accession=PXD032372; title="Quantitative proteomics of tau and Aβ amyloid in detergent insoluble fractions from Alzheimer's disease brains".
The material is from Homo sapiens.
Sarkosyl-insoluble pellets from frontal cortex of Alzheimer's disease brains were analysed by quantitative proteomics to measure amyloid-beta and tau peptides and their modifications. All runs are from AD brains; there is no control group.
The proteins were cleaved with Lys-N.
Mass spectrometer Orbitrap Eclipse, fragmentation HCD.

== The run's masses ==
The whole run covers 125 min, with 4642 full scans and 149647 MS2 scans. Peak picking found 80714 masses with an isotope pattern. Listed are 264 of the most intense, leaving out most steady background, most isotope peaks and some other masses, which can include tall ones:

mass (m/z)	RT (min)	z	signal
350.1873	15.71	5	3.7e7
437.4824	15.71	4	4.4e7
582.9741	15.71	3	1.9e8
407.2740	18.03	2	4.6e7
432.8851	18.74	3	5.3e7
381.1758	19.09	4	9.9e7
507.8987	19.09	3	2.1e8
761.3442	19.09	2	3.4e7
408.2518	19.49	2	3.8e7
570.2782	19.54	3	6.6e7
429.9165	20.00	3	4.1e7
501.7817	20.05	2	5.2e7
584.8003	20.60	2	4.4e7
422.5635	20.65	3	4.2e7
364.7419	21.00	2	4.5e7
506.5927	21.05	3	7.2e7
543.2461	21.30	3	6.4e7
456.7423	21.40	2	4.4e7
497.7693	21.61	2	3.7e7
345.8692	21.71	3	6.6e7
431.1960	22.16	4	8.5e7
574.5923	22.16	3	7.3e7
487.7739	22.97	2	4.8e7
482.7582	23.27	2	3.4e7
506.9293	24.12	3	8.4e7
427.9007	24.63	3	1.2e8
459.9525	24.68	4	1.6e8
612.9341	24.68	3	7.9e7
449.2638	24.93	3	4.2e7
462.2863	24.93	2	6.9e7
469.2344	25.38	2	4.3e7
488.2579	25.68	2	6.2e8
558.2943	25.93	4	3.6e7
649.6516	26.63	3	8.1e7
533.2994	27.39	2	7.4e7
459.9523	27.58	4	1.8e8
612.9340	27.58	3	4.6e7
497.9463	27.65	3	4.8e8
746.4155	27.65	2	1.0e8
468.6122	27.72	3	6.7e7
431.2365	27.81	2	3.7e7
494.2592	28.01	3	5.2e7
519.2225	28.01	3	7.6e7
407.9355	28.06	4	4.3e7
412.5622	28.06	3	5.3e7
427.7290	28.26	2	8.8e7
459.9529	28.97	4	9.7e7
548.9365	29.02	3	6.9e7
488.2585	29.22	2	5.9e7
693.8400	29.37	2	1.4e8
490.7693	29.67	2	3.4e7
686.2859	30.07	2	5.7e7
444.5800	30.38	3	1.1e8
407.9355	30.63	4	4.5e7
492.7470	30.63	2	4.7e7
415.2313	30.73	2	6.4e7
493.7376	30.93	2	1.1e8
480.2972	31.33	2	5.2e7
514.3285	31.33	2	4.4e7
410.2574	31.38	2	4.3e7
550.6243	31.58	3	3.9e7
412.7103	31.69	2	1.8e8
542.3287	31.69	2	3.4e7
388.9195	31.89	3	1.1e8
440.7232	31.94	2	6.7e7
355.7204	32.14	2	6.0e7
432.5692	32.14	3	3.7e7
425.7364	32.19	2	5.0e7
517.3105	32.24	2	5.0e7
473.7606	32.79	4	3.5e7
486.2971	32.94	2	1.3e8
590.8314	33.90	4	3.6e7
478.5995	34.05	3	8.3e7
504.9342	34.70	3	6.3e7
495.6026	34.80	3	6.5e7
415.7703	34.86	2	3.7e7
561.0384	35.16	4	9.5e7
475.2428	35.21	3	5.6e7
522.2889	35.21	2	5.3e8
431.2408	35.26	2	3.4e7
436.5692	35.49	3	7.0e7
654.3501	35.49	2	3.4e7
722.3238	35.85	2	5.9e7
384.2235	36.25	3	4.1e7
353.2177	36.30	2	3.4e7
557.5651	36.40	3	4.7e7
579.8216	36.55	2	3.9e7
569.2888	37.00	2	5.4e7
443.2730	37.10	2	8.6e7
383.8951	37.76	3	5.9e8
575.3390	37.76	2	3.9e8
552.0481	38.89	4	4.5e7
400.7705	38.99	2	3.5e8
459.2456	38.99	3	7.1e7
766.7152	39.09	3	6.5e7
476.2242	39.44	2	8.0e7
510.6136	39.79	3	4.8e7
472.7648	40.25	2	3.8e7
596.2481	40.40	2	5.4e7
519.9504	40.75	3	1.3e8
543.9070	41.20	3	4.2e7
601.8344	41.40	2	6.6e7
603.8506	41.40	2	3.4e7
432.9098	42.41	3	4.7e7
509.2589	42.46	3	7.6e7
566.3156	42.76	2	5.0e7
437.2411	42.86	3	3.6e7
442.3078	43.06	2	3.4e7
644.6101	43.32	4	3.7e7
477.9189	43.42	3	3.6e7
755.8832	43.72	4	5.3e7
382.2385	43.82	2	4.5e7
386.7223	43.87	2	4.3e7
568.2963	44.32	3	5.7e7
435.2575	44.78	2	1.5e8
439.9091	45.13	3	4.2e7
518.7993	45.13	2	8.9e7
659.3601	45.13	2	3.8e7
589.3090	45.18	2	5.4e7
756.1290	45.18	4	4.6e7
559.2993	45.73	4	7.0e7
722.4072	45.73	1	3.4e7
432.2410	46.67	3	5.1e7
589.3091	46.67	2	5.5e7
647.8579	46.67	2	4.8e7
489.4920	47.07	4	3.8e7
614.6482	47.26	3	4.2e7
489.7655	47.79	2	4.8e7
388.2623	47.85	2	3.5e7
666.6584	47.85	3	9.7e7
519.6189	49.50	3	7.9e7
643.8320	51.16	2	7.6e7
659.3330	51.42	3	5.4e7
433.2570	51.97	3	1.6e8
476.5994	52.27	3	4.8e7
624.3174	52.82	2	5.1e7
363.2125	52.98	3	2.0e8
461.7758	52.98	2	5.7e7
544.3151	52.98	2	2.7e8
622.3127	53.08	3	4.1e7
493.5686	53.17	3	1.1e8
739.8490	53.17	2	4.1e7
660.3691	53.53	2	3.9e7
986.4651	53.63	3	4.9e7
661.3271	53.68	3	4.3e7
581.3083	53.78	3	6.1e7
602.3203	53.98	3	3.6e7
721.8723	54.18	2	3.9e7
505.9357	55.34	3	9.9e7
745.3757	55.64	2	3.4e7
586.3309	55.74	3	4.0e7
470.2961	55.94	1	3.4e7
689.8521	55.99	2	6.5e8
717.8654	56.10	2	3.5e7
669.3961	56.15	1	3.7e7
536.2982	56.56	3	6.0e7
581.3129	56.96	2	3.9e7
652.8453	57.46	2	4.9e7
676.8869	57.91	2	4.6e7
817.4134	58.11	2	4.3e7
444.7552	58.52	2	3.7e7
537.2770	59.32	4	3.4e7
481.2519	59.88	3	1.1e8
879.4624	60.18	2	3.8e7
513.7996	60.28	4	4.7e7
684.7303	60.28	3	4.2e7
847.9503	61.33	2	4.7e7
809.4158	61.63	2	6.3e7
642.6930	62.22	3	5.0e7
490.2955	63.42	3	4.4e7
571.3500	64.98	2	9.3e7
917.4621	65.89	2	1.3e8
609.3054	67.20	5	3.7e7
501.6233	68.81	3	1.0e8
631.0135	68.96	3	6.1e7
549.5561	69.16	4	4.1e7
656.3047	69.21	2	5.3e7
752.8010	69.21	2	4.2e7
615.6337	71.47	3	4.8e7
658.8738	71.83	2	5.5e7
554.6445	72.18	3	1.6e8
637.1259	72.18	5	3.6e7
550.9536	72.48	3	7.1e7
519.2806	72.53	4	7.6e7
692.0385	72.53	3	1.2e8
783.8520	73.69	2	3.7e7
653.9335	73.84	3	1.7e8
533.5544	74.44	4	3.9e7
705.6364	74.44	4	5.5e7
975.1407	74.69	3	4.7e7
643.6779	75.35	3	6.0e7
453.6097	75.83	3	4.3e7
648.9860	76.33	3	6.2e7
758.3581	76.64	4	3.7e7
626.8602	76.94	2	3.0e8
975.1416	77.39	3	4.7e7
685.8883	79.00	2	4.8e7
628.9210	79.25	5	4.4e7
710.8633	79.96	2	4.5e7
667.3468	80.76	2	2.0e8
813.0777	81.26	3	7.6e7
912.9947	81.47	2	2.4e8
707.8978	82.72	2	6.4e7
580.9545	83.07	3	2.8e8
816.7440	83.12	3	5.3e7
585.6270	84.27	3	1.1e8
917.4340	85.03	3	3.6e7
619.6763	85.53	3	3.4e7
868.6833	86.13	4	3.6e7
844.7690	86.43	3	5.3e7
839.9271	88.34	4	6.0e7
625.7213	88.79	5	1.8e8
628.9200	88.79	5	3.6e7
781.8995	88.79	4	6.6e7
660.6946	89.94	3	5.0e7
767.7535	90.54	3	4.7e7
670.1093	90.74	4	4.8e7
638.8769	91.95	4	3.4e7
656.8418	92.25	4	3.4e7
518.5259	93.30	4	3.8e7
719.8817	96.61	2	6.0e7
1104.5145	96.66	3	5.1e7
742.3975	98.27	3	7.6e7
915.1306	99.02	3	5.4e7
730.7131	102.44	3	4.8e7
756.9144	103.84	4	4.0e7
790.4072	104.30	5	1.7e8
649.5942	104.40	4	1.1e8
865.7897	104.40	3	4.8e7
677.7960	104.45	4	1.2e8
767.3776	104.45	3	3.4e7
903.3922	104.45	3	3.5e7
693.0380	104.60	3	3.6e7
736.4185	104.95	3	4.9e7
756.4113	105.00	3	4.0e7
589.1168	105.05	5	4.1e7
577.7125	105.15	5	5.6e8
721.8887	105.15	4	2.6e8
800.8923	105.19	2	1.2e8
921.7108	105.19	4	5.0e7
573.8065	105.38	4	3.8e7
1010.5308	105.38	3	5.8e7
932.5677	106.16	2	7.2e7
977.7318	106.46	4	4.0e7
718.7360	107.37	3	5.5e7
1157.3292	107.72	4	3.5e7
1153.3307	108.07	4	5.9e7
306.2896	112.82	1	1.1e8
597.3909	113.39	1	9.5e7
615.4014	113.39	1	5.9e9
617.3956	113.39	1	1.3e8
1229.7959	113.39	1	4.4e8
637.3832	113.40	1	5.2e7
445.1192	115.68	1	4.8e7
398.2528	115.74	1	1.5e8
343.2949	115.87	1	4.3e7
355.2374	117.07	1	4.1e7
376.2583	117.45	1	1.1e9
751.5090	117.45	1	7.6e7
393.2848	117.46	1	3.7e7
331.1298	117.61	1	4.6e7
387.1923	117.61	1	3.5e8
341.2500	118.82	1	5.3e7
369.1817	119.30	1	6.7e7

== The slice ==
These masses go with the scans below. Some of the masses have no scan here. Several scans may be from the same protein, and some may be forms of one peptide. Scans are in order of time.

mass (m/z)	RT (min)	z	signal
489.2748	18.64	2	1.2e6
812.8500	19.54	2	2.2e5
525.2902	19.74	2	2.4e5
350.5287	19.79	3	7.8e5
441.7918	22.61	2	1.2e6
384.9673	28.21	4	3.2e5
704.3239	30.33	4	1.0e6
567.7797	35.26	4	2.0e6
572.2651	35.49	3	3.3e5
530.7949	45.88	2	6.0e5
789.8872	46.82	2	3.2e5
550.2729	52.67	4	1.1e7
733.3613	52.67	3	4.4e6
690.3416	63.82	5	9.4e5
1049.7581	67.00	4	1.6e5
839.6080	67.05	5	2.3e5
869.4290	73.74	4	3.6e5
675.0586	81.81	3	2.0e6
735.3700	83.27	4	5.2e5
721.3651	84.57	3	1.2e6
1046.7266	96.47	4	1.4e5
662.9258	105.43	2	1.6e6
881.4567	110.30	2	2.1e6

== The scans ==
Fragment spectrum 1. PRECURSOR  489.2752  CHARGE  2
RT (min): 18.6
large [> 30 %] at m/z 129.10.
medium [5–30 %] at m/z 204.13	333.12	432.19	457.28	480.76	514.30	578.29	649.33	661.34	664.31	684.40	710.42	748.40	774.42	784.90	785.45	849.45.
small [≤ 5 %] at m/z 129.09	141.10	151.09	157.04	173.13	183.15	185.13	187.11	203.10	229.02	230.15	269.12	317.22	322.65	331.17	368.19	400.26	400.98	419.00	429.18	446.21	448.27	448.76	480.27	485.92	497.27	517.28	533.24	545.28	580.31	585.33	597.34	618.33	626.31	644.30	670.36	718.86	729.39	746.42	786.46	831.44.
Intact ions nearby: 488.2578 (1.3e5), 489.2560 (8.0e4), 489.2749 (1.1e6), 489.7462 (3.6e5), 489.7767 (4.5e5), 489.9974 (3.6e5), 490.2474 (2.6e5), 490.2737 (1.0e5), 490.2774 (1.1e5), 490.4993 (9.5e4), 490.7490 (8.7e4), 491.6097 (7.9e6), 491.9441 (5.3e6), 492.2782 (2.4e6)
Identified fragments: 204.13 is y2 +KG | 317.22 is y3 +I | 578.29 is y5 +NM[+15.9949] | 649.33 is y6 +A | 748.40 is y7 +V | 849.45 is y8 +T | 230.15 is b2 +KT | 400.26 is b4 +VA | 514.30 is b5 +N | 661.34 is b6 +M[+15.9949] | 331.17 is b6^2 | 774.42 is b7 +I | 187.11 is y2-NH3 | 585.33 is y6-CH4SO | 684.40 is y7-CH4SO | 785.45 is y8-CH4SO | 831.44 is y8-H2O | 497.27 is b5-NH3 | 597.34 is b6-CH4SO | 644.30 is b6-NH3 | 322.65 is b6-NH3^2 | 710.42 is b7-CH4SO | 746.42 is a7 | 480.27 is prec-H2O^2 | 480.76 is prec-NH3^2 | 333.12 is int(ANM[+15.9949]) | 432.19 is int(VANM[+15.9949]) | 446.21 is int(ANM[+15.9949]I)
Proposed sequence: KTVANM[+15.9949]IKG
Match confidence: secure, 99%
Source protein: S-phase kinase-associated protein 1 (SKP1, P63208)

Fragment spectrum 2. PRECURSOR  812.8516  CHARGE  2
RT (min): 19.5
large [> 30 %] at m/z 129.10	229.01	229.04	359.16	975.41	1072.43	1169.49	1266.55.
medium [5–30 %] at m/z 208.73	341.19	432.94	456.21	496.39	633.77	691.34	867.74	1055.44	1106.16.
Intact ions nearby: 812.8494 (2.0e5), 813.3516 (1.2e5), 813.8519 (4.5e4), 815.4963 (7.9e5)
Identified fragments: 1072.43 is y9 | 1169.49 is y10 +P | 1266.55 is y11 +P | 633.77 is y11^2 | 359.16 is b3 +KDD | 456.21 is b4 +P
Proposed sequence: KDDPPPPEDDENKE
Match confidence: uncertain, 60%
Source protein: S-phase kinase-associated protein 1 (SKP1, P63208), if the peptide is right

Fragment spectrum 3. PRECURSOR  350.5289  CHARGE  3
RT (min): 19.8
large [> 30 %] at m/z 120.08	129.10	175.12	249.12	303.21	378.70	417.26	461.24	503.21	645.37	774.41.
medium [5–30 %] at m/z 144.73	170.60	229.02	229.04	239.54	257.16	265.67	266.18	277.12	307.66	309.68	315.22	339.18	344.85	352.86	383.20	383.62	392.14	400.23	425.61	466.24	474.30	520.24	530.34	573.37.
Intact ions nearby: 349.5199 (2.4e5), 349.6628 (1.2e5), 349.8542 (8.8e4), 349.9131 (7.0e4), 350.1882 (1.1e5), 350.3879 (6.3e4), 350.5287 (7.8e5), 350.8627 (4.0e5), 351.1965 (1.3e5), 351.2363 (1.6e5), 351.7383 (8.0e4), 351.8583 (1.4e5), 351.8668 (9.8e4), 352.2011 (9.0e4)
Identified fragments: 175.12 is y1 +R | 303.21 is y2 +K | 417.26 is y3 +N | 530.34 is y4 +L | 265.67 is y4^2 | 645.37 is y5 +D | 774.41 is y6 +E | 461.24 is y7^2 +F | 520.24 is b4 | 400.23 is y3-NH3 | 257.16 is y4-NH3^2 | 378.70 is y6-H2O^2 | 503.21 is b4-NH3 | 344.85 is prec-NH3^3 | 392.14 is int(FED) | 120.08 is F immonium
Proposed sequence: KFEDLNKR
Match confidence: secure, 99%
Source protein: Guanine nucleotide-binding protein G(i) subunit alpha-2 (GNAI2, P04899)

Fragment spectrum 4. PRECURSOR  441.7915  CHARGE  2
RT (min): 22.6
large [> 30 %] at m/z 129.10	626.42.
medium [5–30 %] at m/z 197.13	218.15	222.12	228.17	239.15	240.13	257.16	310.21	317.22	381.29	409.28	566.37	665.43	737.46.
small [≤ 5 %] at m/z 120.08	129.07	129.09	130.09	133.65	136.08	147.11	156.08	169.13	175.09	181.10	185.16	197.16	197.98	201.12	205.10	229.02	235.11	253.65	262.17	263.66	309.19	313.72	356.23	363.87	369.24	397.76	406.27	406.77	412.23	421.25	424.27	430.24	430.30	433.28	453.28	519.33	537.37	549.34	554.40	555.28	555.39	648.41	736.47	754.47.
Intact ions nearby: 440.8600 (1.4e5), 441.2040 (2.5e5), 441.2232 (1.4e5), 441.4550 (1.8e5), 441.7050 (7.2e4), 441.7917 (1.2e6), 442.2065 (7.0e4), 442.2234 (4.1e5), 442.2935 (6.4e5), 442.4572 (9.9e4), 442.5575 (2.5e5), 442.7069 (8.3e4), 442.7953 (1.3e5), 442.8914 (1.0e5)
Identified fragments: 218.15 is y2 +KA | 317.22 is y3 +V | 430.30 is y4 +I | 626.42 is y6 +PV | 313.72 is y6^2 | 754.47 is y7 +Q | 257.16 is b2 +KQ | 453.28 is b4 +PV | 566.37 is b5 +I | 665.43 is b6 +V | 201.12 is y2-NH3 | 737.46 is y7-NH3 | 239.15 is b2-H2O | 240.13 is b2-NH3 | 549.34 is b5-NH3 | 648.41 is b6-NH3 | 310.21 is int(PVI) | 409.28 is int(PVIV)
Proposed sequence: KQPVIVKA
Match confidence: secure, 99%
Source protein: Large ribosomal subunit protein uL15 (RPL27A, P46776)

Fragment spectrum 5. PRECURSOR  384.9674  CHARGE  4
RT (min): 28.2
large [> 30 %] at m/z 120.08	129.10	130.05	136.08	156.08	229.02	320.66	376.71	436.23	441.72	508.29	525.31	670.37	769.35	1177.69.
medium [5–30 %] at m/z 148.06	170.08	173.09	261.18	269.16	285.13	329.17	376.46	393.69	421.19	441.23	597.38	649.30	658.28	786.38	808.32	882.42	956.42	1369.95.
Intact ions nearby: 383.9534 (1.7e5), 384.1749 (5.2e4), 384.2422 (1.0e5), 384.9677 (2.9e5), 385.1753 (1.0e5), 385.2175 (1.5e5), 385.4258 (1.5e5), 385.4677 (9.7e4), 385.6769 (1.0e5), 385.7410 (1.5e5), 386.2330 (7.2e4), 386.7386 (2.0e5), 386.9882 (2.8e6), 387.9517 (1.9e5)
Identified fragments: 156.08 is y1 +H | 269.16 is y2 +I | 525.31 is y4 +QK | 329.17 is b5^2 | 786.38 is b6 +E | 393.69 is b6^2 | 508.29 is y4-NH3 | 120.08 is b2-H2O^2 | 320.66 is b5-NH3^2 | 769.35 is b6-NH3 | 441.23 is b7-H2O^2 | 441.72 is b7-NH3^2
Proposed sequence: KQREDELIQKIH
Match confidence: probable, 90%
Source protein: bMERB domain-containing protein 1 (BMERB1, Q96MC5)

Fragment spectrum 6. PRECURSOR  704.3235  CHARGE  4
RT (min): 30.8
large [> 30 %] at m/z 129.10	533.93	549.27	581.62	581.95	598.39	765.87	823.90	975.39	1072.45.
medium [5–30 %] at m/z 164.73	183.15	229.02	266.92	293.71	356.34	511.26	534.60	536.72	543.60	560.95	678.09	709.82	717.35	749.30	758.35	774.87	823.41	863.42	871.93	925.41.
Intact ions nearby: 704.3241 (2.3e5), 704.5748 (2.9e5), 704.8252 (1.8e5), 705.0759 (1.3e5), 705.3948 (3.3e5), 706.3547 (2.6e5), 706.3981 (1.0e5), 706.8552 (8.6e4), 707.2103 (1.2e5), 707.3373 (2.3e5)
Identified fragments: 749.30 is y6 | 975.39 is y8 +PE | 1072.45 is y9 +P | 536.72 is y9^2 | 717.35 is b11^2 | 774.87 is b12^2 +D | 823.41 is b13^2 +P | 549.27 is b13^3 | 871.93 is b14^2 +P | 581.62 is b14^3 | 765.87 is b12-H2O^2 | 863.42 is b14-NH3^2 | 581.95 is b14^3 M+1
Proposed sequence: KVIQWC[+57.0215]THHKDDPPPPEDDENKE
Match confidence: probable, 90%
Source protein: S-phase kinase-associated protein 1 (SKP1, P63208)

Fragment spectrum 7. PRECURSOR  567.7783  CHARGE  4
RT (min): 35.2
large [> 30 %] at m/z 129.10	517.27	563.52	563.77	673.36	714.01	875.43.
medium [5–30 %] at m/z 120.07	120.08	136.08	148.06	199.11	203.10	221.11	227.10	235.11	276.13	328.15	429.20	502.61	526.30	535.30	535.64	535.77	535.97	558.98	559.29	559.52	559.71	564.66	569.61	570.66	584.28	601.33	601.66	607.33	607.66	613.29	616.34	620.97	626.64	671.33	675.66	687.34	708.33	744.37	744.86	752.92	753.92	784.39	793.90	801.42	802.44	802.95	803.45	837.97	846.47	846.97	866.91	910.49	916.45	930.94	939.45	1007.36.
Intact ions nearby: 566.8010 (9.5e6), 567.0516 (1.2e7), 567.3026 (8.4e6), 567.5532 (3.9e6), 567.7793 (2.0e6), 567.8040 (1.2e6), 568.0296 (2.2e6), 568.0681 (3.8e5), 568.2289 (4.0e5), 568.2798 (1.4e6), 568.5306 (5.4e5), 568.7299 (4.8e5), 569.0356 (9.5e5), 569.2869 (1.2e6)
Identified fragments: 148.06 is y1 +E | 517.27 is y4 +NVR | 616.34 is y5 +V | 673.36 is y6 +G | 801.42 is y7 +Q | 916.45 is y8 +D | 744.37 is y13^2 | 793.90 is y14^2 +V | 875.43 is y15^2 +Y | 939.45 is y16^2 +Q | 626.64 is y16^3 | 675.66 is y17^3 +F | 714.01 is y18^3 +D | 784.39 is y7-NH3 | 866.91 is y15-NH3^2 | 930.94 is y16-NH3^2 | 227.10 is b2-NH3 | 563.52 is prec-NH3^4 | 276.13 is int(FQ) | 120.08 is F immonium | 136.08 is Y immonium | 563.77 is prec-NH3^4 M+1
Proposed sequence: KDFQYVDRDGKDQGVNVRE
Match confidence: secure, 99%
Source protein: Epsin-1 (EPN1, Q9Y6I3)

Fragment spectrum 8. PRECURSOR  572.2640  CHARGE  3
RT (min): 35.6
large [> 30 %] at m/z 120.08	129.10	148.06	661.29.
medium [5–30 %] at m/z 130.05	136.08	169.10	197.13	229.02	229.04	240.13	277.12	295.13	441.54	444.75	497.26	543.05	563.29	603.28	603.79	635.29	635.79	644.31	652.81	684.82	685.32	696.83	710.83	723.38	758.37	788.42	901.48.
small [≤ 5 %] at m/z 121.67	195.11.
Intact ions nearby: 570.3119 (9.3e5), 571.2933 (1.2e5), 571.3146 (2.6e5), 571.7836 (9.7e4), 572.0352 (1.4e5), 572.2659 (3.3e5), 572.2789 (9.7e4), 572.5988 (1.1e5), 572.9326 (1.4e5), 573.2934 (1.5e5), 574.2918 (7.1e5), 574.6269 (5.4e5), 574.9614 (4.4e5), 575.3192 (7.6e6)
Identified fragments: 148.06 is y1 +E | 295.13 is y2 +F | 603.79 is b10^2 | 661.29 is b11^2 +D | 710.83 is b12^2 +V | 130.05 is y1-H2O | 277.12 is y2-H2O | 240.13 is b2-H2O | 120.08 is F immonium
Proposed sequence: KEFEKDKADDDVFE
Match confidence: probable, 90%
Source protein: Eukaryotic translation initiation factor 4 gamma 3 (EIF4G3, O43432)

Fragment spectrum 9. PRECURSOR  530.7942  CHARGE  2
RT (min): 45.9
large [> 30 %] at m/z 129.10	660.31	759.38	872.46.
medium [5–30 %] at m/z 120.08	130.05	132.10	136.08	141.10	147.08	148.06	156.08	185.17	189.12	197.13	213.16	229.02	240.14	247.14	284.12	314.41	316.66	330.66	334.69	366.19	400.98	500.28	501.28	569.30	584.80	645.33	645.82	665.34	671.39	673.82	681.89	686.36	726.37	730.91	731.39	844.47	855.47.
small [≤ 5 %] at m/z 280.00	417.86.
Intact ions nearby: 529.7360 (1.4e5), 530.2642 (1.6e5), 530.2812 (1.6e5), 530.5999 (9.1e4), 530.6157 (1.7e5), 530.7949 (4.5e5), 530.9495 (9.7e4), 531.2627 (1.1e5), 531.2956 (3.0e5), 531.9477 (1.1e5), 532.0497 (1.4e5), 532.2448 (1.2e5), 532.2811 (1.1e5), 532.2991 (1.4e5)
Identified fragments: 189.12 is y2 +VA | 500.28 is b6 | 660.31 is b7 +C[+57.0215] | 330.66 is b7^2 | 759.38 is b8 +V | 872.46 is b9 +L | 844.47 is a9 | 185.17 is int(VL-CO) | 213.16 is int(VL)
Proposed sequence: KSVGGAC[+57.0215]VLVA
Match confidence: probable, 90%
Source protein: Large ribosomal subunit protein uL15 (RPL27A, P46776)

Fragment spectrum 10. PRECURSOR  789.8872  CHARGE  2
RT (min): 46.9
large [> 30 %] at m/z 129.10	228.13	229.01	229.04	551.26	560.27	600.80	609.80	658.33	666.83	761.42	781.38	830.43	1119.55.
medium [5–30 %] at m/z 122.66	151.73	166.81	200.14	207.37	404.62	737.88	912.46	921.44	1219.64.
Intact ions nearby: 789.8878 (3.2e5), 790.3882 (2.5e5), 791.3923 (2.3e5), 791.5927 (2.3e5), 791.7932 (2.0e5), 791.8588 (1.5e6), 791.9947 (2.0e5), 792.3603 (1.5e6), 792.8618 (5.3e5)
Identified fragments: 658.33 is y6 | 761.42 is b6 | 921.44 is b7 +C[+57.0215] | 1119.55 is b9 +PT | 560.27 is b9^2 | 609.80 is b10^2 +V | 666.83 is b11^2 +N | 551.26 is b9-H2O^2 | 600.80 is b10-H2O^2 | 781.38 is prec-NH3^2 | 200.14 is int(NL-CO) | 228.13 is int(NL)
Proposed sequence: KRNQSFC[+57.0215]PTVNLD
Match confidence: probable, 90%
Source protein: Large ribosomal subunit protein uL15 (RPL27A, P46776)

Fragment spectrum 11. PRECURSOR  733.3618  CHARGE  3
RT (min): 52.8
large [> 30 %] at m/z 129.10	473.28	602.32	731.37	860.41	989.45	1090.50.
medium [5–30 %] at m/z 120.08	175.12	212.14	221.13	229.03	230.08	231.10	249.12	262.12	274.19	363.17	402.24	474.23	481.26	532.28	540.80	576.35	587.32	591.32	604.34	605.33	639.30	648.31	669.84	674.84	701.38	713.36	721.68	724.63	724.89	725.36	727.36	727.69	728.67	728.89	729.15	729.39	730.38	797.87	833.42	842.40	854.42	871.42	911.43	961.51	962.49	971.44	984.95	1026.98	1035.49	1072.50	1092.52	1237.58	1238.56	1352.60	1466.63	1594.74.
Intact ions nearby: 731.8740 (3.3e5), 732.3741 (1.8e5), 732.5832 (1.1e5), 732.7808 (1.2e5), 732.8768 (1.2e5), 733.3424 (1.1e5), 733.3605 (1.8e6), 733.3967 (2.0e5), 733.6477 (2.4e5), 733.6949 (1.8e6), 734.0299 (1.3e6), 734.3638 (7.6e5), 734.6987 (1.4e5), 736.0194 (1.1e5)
Identified fragments: 175.12 is y1 +R | 274.19 is y2 +V | 402.24 is y3 +Q | 473.28 is y4 +A | 602.32 is y5 +E | 731.37 is y6 +E | 860.41 is y7 +E | 989.45 is y8 +E | 1090.50 is y9 +T | 1237.58 is y10 +F | 1352.60 is y11 +D | 1466.63 is y12 +N | 1594.74 is y13 +K | 797.87 is y13^2 | 854.42 is y14^2 +I | 911.43 is y15^2 +N | 1035.49 is y17^2 +TF | 604.34 is b5 | 961.51 is b8 +KND | 481.26 is b8^2 | 669.84 is b11^2 +FTE | 713.36 is y6-H2O | 842.40 is y7-H2O | 971.44 is y8-H2O | 1072.50 is y9-H2O | 1026.98 is y17-NH3^2 | 212.14 is b2-H2O | 474.23 is b4-NH3 | 587.32 is b5-NH3 | 576.35 is a5 | 727.36 is prec-H2O^3 | 727.69 is prec-NH3^3 | 221.13 is int(TF-CO) | 230.08 is int(ND) | 231.10 is int(TE) | 249.12 is int(TF) | 262.12 is int(FN) | 363.17 is int(TFN) | 120.08 is F immonium
Proposed sequence: KTFNIKNDFTEEEEAQVR
Match confidence: secure, 99%
Source protein: S-phase kinase-associated protein 1 (SKP1, P63208)

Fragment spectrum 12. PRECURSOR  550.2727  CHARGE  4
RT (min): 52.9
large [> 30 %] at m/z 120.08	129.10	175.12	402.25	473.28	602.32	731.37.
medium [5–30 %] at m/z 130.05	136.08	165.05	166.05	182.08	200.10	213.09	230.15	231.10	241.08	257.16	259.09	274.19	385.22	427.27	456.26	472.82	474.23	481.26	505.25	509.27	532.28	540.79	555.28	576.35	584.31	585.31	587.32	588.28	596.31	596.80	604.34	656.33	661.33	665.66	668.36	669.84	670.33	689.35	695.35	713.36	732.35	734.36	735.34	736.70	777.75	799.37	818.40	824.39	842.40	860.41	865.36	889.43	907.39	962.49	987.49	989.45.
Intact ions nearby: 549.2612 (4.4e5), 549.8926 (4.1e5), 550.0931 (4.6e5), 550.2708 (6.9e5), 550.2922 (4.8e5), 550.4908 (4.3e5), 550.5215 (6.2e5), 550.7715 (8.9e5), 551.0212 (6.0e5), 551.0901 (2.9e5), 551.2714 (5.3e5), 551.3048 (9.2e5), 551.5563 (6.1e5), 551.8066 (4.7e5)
Same neutral mass as scan 11, at another charge and at about the same time. Shared peaks include that scan's y1, y2, y3, y4, y5, y6, y7 and y8.
Identified fragments: 175.12 is y1 +R | 274.19 is y2 +V | 402.25 is y3 +Q | 473.28 is y4 +A | 602.32 is y5 +E | 731.37 is y6 +E | 860.41 is y7 +E | 989.45 is y8 +E | 230.15 is b2 +KT | 604.34 is b5 +FNI | 481.26 is b8^2 +KND | 669.84 is b11^2 +FTE | 734.36 is b12^2 +E | 257.16 is y2-NH3 | 385.22 is y3-NH3 | 456.26 is y4-NH3 | 584.31 is y5-H2O | 713.36 is y6-H2O | 842.40 is y7-H2O | 587.32 is b5-NH3 | 596.31 is b10-H2O^2 | 596.80 is b10-NH3^2 | 661.33 is b11-NH3^2 | 576.35 is a5 | 200.10 is int(AQ) | 213.09 is int(TE-H2O) | 231.10 is int(TE) | 241.08 is int(EE-H2O) | 259.09 is int(EE) | 120.08 is F immonium
Proposed sequence: KTFNIKNDFTEEEEAQVR
Match confidence: secure, 99%
Source protein: S-phase kinase-associated protein 1 (SKP1, P63208)
Another precursor seems to contribute: KVQAINVSSRFEEEIKAEQEERK (5+, m/z 550.29): 427.27 is b4 | 689.35 is y5 | 818.40 is y6 | 889.43 is y7

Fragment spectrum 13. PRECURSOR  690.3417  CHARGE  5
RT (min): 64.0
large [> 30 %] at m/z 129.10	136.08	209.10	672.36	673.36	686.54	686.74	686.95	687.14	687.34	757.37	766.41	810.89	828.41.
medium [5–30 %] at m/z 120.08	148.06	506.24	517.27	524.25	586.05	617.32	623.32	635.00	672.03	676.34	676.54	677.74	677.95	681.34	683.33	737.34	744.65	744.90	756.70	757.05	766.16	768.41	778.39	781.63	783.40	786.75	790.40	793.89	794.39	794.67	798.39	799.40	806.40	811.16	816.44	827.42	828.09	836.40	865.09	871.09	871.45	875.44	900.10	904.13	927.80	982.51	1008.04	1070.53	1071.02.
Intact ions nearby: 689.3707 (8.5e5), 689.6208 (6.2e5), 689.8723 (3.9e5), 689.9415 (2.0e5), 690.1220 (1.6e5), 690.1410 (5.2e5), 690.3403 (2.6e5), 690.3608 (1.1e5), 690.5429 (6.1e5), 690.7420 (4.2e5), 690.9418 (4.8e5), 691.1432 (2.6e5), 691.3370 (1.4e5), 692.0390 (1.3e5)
Identified fragments: 148.06 is y1 +E | 517.27 is y4 +NVR | 673.36 is y6 +GV | 793.89 is y14^2 | 875.44 is y15^2 +Y | 756.70 is y19^3 | 794.39 is y20^3 +L | 828.09 is y21^3 +T | 737.34 is b6 | 836.40 is b7 +V | 783.40 is y7-H2O | 524.25 is b9-H2O^2 | 686.54 is prec-NH3^5 | 120.08 is F immonium | 136.08 is Y immonium | 686.74 is prec-NH3^5 M+1
Proposed sequence: KENMYAVQTLKDFQYVDRDGKDQGVNVRE picked at isotope +2
Match confidence: favoured, 80%
Source protein: Epsin-1 (EPN1, Q9Y6I3), if the peptide is right

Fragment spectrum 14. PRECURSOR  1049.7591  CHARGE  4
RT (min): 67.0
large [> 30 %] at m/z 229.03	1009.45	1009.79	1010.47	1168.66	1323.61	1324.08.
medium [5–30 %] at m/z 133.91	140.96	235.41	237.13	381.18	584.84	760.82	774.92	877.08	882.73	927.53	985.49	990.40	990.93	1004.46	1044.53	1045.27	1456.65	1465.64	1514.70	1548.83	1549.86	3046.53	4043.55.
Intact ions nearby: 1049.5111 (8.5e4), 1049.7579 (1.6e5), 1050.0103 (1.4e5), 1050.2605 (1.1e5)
Identified fragments: 1323.61 is y26^2 | 882.73 is y26^3 | 1009.45 is y30^3 | 1168.66 is b10 | 584.84 is b10^2 | 1548.83 is b14 | 774.92 is b14^2 | 1456.65 is y29-NH3^2 | 381.18 is int(EPPG) | 1009.79 is y30^3 M+1
Proposed sequence: KVNRLLDSLEPPGEPGPSTNIPENDTVDGREEKSASDSSG picked at isotope +2
Match confidence: outside chance, 25%
Close rivals: KVNRLLDSLEPPGEPGPSTN[+0.9840]IPENDTVDGREEKSASDSSG picked at isotope +1 (outside chance, 15%); KVNRLLDSLEPPGEPGPSTNIPEN[+0.9840]DTVDGREEKSASDSSG picked at isotope +1 (outside chance, 15%)
Deamidation and a 13C precursor both add about 1 Da.
Source protein: Protein TFG (TFG, Q92734), if the peptide is right

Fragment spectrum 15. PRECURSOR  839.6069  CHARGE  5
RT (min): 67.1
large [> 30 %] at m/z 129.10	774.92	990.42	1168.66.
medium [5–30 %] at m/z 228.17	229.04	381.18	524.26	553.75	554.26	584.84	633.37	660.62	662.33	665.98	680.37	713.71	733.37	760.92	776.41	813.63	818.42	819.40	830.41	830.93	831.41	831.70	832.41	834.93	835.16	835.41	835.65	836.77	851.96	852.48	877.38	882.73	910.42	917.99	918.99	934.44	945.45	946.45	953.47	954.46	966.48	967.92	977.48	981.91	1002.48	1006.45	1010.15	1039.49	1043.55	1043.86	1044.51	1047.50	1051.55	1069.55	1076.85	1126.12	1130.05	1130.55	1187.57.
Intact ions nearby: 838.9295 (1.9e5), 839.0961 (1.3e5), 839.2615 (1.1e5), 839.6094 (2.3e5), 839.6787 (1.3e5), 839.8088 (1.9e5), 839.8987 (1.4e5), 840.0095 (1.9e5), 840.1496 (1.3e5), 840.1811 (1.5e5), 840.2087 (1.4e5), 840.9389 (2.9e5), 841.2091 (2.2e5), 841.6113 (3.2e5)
Identified fragments: 877.38 is y17^2 | 990.42 is y19^2 +PE | 660.62 is y19^3 | 882.73 is y26^3 | 228.17 is b2 +KV | 1168.66 is b10 | 584.84 is b10^2 | 633.37 is b11^2 +P | 774.92 is b14^2 +PGE | 851.96 is b16^2 +PG | 1051.55 is b20^2 | 981.91 is y19-NH3^2 | 381.18 is int(EPPG) | 554.26 is int(PGPSTN)
Proposed sequence: KVNRLLDSLEPPGEPGPSTNIPENDTVDGREEKSASDSSG
Match confidence: uncertain, 60%
Source protein: Protein TFG (TFG, Q92734), if the peptide is right

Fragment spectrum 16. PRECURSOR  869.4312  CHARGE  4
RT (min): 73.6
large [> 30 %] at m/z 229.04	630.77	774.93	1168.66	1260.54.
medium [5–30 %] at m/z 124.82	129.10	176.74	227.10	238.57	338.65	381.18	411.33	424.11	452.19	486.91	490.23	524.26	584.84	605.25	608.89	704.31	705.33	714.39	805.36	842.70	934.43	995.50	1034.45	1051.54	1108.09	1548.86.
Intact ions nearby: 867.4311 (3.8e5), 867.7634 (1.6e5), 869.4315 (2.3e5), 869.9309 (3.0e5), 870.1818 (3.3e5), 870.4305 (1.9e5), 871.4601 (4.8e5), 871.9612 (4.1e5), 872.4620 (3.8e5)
Identified fragments: 490.23 is y4 | 605.25 is y5 +D | 805.36 is y7 +TV | 1034.45 is y9 +ND | 1260.54 is y11 +PE | 630.77 is y11^2 | 1168.66 is b10 | 584.84 is b10^2 | 1548.86 is b14 | 774.93 is b14^2 | 1051.54 is b20^2 | 1108.09 is b21^2 +I | 452.19 is y8-NH3^2 | 227.10 is int(EP) | 381.18 is int(EPPG)
Proposed sequence: KVNRLLDSLEPPGEPGPSTNIPENDTVDGREE
Match confidence: probable, 90%
Source protein: Protein TFG (TFG, Q92734)

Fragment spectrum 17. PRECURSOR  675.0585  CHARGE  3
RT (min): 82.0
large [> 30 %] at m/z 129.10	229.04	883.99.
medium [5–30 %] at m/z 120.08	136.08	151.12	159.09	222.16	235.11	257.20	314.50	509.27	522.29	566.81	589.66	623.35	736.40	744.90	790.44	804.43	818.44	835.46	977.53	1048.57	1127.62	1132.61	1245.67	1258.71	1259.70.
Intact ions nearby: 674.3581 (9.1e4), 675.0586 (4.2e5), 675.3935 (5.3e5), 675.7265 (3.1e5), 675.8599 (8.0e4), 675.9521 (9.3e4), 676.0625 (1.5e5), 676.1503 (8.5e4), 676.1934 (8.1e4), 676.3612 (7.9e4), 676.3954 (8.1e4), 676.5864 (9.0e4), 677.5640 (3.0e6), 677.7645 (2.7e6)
Identified fragments: no assignments
Proposed sequence: unassigned

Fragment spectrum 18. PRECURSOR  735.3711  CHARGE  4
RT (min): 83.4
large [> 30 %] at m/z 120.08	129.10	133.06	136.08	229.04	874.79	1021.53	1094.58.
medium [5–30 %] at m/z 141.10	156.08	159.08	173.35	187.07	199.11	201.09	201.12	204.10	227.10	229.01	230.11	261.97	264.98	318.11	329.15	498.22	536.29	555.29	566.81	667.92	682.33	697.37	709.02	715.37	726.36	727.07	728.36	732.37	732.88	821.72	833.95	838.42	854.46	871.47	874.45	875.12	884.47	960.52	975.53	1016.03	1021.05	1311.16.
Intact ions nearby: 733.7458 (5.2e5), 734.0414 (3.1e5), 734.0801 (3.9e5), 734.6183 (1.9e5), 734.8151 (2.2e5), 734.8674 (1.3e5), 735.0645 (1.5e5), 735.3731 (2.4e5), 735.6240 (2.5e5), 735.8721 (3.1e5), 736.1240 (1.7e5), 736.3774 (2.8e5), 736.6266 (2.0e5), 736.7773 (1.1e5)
Identified fragments: 133.06 is y1 +N | 204.10 is y2 +A | 129.10 is b2^2 +KK | 833.95 is b14^2 | 884.47 is b15^2 +T | 1021.05 is b17^2 +IC[+57.0215] | 1094.58 is b18^2 +F | 187.07 is y2-NH3 | 230.11 is int(TGA) | 732.37 is int(PLTIC[+57.0215]F) | 120.08 is F immonium | 136.08 is Y immonium
Proposed sequence: KKDLFEEKITHSPLTIC[+57.0215]FPEYTGAN
Match confidence: probable, 90%
Source protein: Guanine nucleotide-binding protein G(i) subunit alpha-2 (GNAI2, P04899)

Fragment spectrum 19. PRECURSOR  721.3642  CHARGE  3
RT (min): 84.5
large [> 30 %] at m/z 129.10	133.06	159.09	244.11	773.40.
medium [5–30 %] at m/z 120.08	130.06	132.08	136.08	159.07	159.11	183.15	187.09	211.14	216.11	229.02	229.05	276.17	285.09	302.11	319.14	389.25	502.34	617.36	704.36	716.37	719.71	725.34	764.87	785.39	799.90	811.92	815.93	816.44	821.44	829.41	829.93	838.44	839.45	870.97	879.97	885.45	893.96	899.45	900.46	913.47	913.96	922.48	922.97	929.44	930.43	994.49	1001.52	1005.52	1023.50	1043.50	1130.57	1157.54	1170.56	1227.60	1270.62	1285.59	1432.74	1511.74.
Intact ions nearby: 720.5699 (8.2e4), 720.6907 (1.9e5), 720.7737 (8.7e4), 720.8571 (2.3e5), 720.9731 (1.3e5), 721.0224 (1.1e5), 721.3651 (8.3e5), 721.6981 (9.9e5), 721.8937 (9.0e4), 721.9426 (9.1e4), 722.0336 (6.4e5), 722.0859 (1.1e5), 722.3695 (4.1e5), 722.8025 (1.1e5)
Identified fragments: 133.06 is y1 +N | 319.14 is y2 +W | 276.17 is b2 +KF | 389.25 is b3 +L | 502.34 is b4 +I | 617.36 is b5 +D | 821.44 is b7 +GF | 716.37 is b12^2 | 773.40 is b13^2 +N | 829.93 is b14^2 +L | 893.96 is b15^2 +Q | 922.48 is b16^2 +G | 302.11 is y2-NH3 | 764.87 is b13-NH3^2 | 885.45 is b15-NH3^2 | 913.47 is b16-H2O^2 | 913.96 is b16-NH3^2 | 216.11 is int(GW-CO) | 244.11 is int(GW) | 725.34 is int(PRNQDN) | 120.08 is F immonium | 159.09 is W immonium | 922.97 is b16^2 M+1
Proposed sequence: KFLIDGFPRNQDNLQGWN
Match confidence: secure, 99%
Source protein: UMP-CMP kinase (CMPK1, P30085)

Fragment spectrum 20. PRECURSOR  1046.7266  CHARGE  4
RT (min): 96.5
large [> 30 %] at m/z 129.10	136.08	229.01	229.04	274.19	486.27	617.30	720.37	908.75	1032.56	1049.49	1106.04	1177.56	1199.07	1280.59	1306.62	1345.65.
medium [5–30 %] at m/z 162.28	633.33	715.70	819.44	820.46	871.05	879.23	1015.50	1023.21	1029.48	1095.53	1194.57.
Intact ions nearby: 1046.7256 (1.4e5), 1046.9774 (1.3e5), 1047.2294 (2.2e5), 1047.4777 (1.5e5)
Identified fragments: 274.19 is y2 +VR | 486.27 is y4 +PD | 633.33 is y5 +F | 720.37 is y6 +S | 819.44 is y7 +V | 1177.56 is y10 +END | 617.30 is b5 | 1306.62 is b11 | 1106.04 is b19^2 | 1199.07 is b21^2 +GE | 1280.59 is b22^2 +Y | 136.08 is Y immonium
Proposed sequence: KPFEN[+0.9840]GQYLDIYGITRDQAGEYEC[+57.0215]SAENDVSFPDVR
Match confidence: probable, 85%
Source protein: Neuronal growth regulator 1 (NEGR1, Q7Z3B1)

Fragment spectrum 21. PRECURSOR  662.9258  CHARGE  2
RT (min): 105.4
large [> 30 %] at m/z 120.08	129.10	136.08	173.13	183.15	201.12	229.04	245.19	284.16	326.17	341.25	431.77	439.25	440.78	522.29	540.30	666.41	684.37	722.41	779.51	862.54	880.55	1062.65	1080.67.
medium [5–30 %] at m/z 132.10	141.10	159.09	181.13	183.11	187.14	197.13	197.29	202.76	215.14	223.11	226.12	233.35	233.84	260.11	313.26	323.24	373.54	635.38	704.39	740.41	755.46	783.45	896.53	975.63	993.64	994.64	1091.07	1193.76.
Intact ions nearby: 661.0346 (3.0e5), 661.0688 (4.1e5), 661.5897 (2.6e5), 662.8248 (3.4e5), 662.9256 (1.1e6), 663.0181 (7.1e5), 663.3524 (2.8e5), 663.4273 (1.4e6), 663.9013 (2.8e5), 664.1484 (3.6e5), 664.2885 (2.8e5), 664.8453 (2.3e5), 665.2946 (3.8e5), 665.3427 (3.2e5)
Identified fragments: 132.10 is y1 +L | 245.19 is y2 +L | 341.25 is b3 +KIV | 666.41 is b6 +PVE | 779.51 is b7 +I | 880.55 is b8 +T | 440.78 is b8^2 | 993.64 is b9 +I | 1080.67 is b10 +S | 1193.76 is b11 +L | 323.24 is b3-H2O | 862.54 is b8-H2O | 431.77 is b8-H2O^2 | 975.63 is b9-H2O | 1062.65 is b10-H2O | 313.26 is a3 | 326.17 is int(PVE) | 439.25 is int(PVEI) | 540.30 is int(PVEIT) | 994.64 is b9 M+1
Proposed sequence: KIVPVEITISLL
Match confidence: secure, 99%
Source protein: UMP-CMP kinase (CMPK1, P30085)

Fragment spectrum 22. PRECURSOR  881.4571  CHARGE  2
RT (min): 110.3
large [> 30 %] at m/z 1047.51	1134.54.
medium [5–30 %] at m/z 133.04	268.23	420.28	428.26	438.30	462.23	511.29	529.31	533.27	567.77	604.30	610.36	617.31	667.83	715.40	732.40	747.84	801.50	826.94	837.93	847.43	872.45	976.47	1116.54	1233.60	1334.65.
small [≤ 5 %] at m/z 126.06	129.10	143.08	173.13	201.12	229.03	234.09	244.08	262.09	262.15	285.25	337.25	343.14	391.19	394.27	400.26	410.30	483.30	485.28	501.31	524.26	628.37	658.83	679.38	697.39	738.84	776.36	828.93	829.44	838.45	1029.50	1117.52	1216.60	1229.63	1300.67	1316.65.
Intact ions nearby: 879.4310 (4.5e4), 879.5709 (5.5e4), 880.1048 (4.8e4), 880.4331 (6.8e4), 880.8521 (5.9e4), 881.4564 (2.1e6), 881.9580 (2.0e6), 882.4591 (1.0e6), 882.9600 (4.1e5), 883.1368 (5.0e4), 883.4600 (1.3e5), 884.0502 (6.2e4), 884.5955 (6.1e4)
Identified fragments: 262.15 is y2 +RS | 391.19 is y3 +E | 462.23 is y4 +A | 533.27 is y5 +A | 604.30 is y6 +A | 732.40 is y7 +K | 847.43 is y8 +D | 976.47 is y9 +E | 1047.51 is y10 +A | 524.26 is y10^2 | 1134.54 is y11 +S | 567.77 is y11^2 | 1233.60 is y12 +V | 617.31 is y12^2 | 1334.65 is y13 +T | 667.83 is y13^2 | 747.84 is y14^2 +C[+57.0215] | 268.23 is b1 +[+210.1984]-G | 428.26 is b2 +C[+57.0215] | 529.31 is b3 +T | 628.37 is b4 +V | 715.40 is b5 +S | 1229.63 is b10 | 1300.67 is b11 +A | 828.93 is b14^2 +AER | 1029.50 is y10-H2O | 1316.65 is y13-H2O | 658.83 is y13-H2O^2 | 738.84 is y14-H2O^2 | 511.29 is b3-H2O | 610.36 is b4-H2O | 697.39 is b5-H2O | 400.26 is a2 | 501.31 is a3 | 872.45 is prec-H2O^2 | 143.08 is int(AA) | 173.13 is int(TV-CO) | 201.12 is int(TV) | 234.09 is int(C[+57.0215]T-CO) | 244.08 is int(C[+57.0215]T-H2O) | 262.09 is int(C[+57.0215]T) | 133.04 is C(cam) immonium
Proposed sequence: [+210.1984]-GC[+57.0215]TVSAEDKAAAERS
Match confidence: probable, 85%
Source protein: Guanine nucleotide-binding protein G(i) subunit alpha-2 (GNAI2, P04899)

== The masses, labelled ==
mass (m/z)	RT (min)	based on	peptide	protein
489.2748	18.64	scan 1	KTVANM[+15.9949]IKG	SKP1
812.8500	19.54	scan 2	KDDPPPPEDDENKE (uncertain)	SKP1, if the peptide is right
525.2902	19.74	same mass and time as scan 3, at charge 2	KFEDLNKR	GNAI2
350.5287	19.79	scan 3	KFEDLNKR	GNAI2
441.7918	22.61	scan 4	KQPVIVKA	RPL27A
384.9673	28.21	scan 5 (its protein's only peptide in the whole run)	KQREDELIQKIH	BMERB1 (rests on one peptide)
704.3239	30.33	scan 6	KVIQWC[+57.0215]THHKDDPPPPEDDENKE	SKP1
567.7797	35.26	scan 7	KDFQYVDRDGKDQGVNVRE	EPN1
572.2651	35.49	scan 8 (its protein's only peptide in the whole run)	KEFEKDKADDDVFE	EIF4G3 (rests on one peptide)
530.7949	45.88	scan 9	KSVGGAC[+57.0215]VLVA	RPL27A
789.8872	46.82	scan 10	KRNQSFC[+57.0215]PTVNLD	RPL27A
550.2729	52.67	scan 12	KTFNIKNDFTEEEEAQVR	SKP1
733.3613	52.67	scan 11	KTFNIKNDFTEEEEAQVR	SKP1
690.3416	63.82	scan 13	KENMYAVQTLKDFQYVDRDGKDQGVNVRE picked at isotope +2 (uncertain)	EPN1, if the peptide is right
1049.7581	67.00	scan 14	KVNRLLDSLEPPGEPGPSTNIPENDTVDGREEKSASDSSG picked at isotope +2 (only a guess)	TFG, if the peptide is right
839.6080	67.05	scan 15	KVNRLLDSLEPPGEPGPSTNIPENDTVDGREEKSASDSSG (uncertain)	TFG, if the peptide is right
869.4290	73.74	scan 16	KVNRLLDSLEPPGEPGPSTNIPENDTVDGREE	TFG
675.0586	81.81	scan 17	unknown	-
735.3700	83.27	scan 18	KKDLFEEKITHSPLTIC[+57.0215]FPEYTGAN	GNAI2
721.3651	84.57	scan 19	KFLIDGFPRNQDNLQGWN	CMPK1
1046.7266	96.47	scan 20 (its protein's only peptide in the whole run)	KPFEN[+0.9840]GQYLDIYGITRDQAGEYEC[+57.0215]SAENDVSFPDVR	NEGR1 (rests on one peptide)
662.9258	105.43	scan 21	KIVPVEITISLL	CMPK1
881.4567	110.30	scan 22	[+210.1984]-GC[+57.0215]TVSAEDKAAAERS	GNAI2

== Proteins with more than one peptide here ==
- Scans 1, 6, 11 and 12: 3 peptides of S-phase kinase-associated protein 1 (SKP1, P63208). These scans cover residues 57-79, 121-129 and 137-154 of its 163 residues. Scan 2 may belong here too.
- Scans 3, 18 and 22: 3 peptides of Guanine nucleotide-binding protein G(i) subunit alpha-2 (GNAI2, P04899). These scans cover residues 2-16, 271-295 and 307-314 of its 355 residues.
- Scans 4, 9 and 10: 3 peptides of Large ribosomal subunit protein uL15 (RPL27A, P46776). These scans cover residues 64-76, 119-126 and 138-148 of its 148 residues.
- Scans 19 and 21: 2 peptides of UMP-CMP kinase (CMPK1, P30085). These scans cover residues 61-72 and 88-105 of its 196 residues.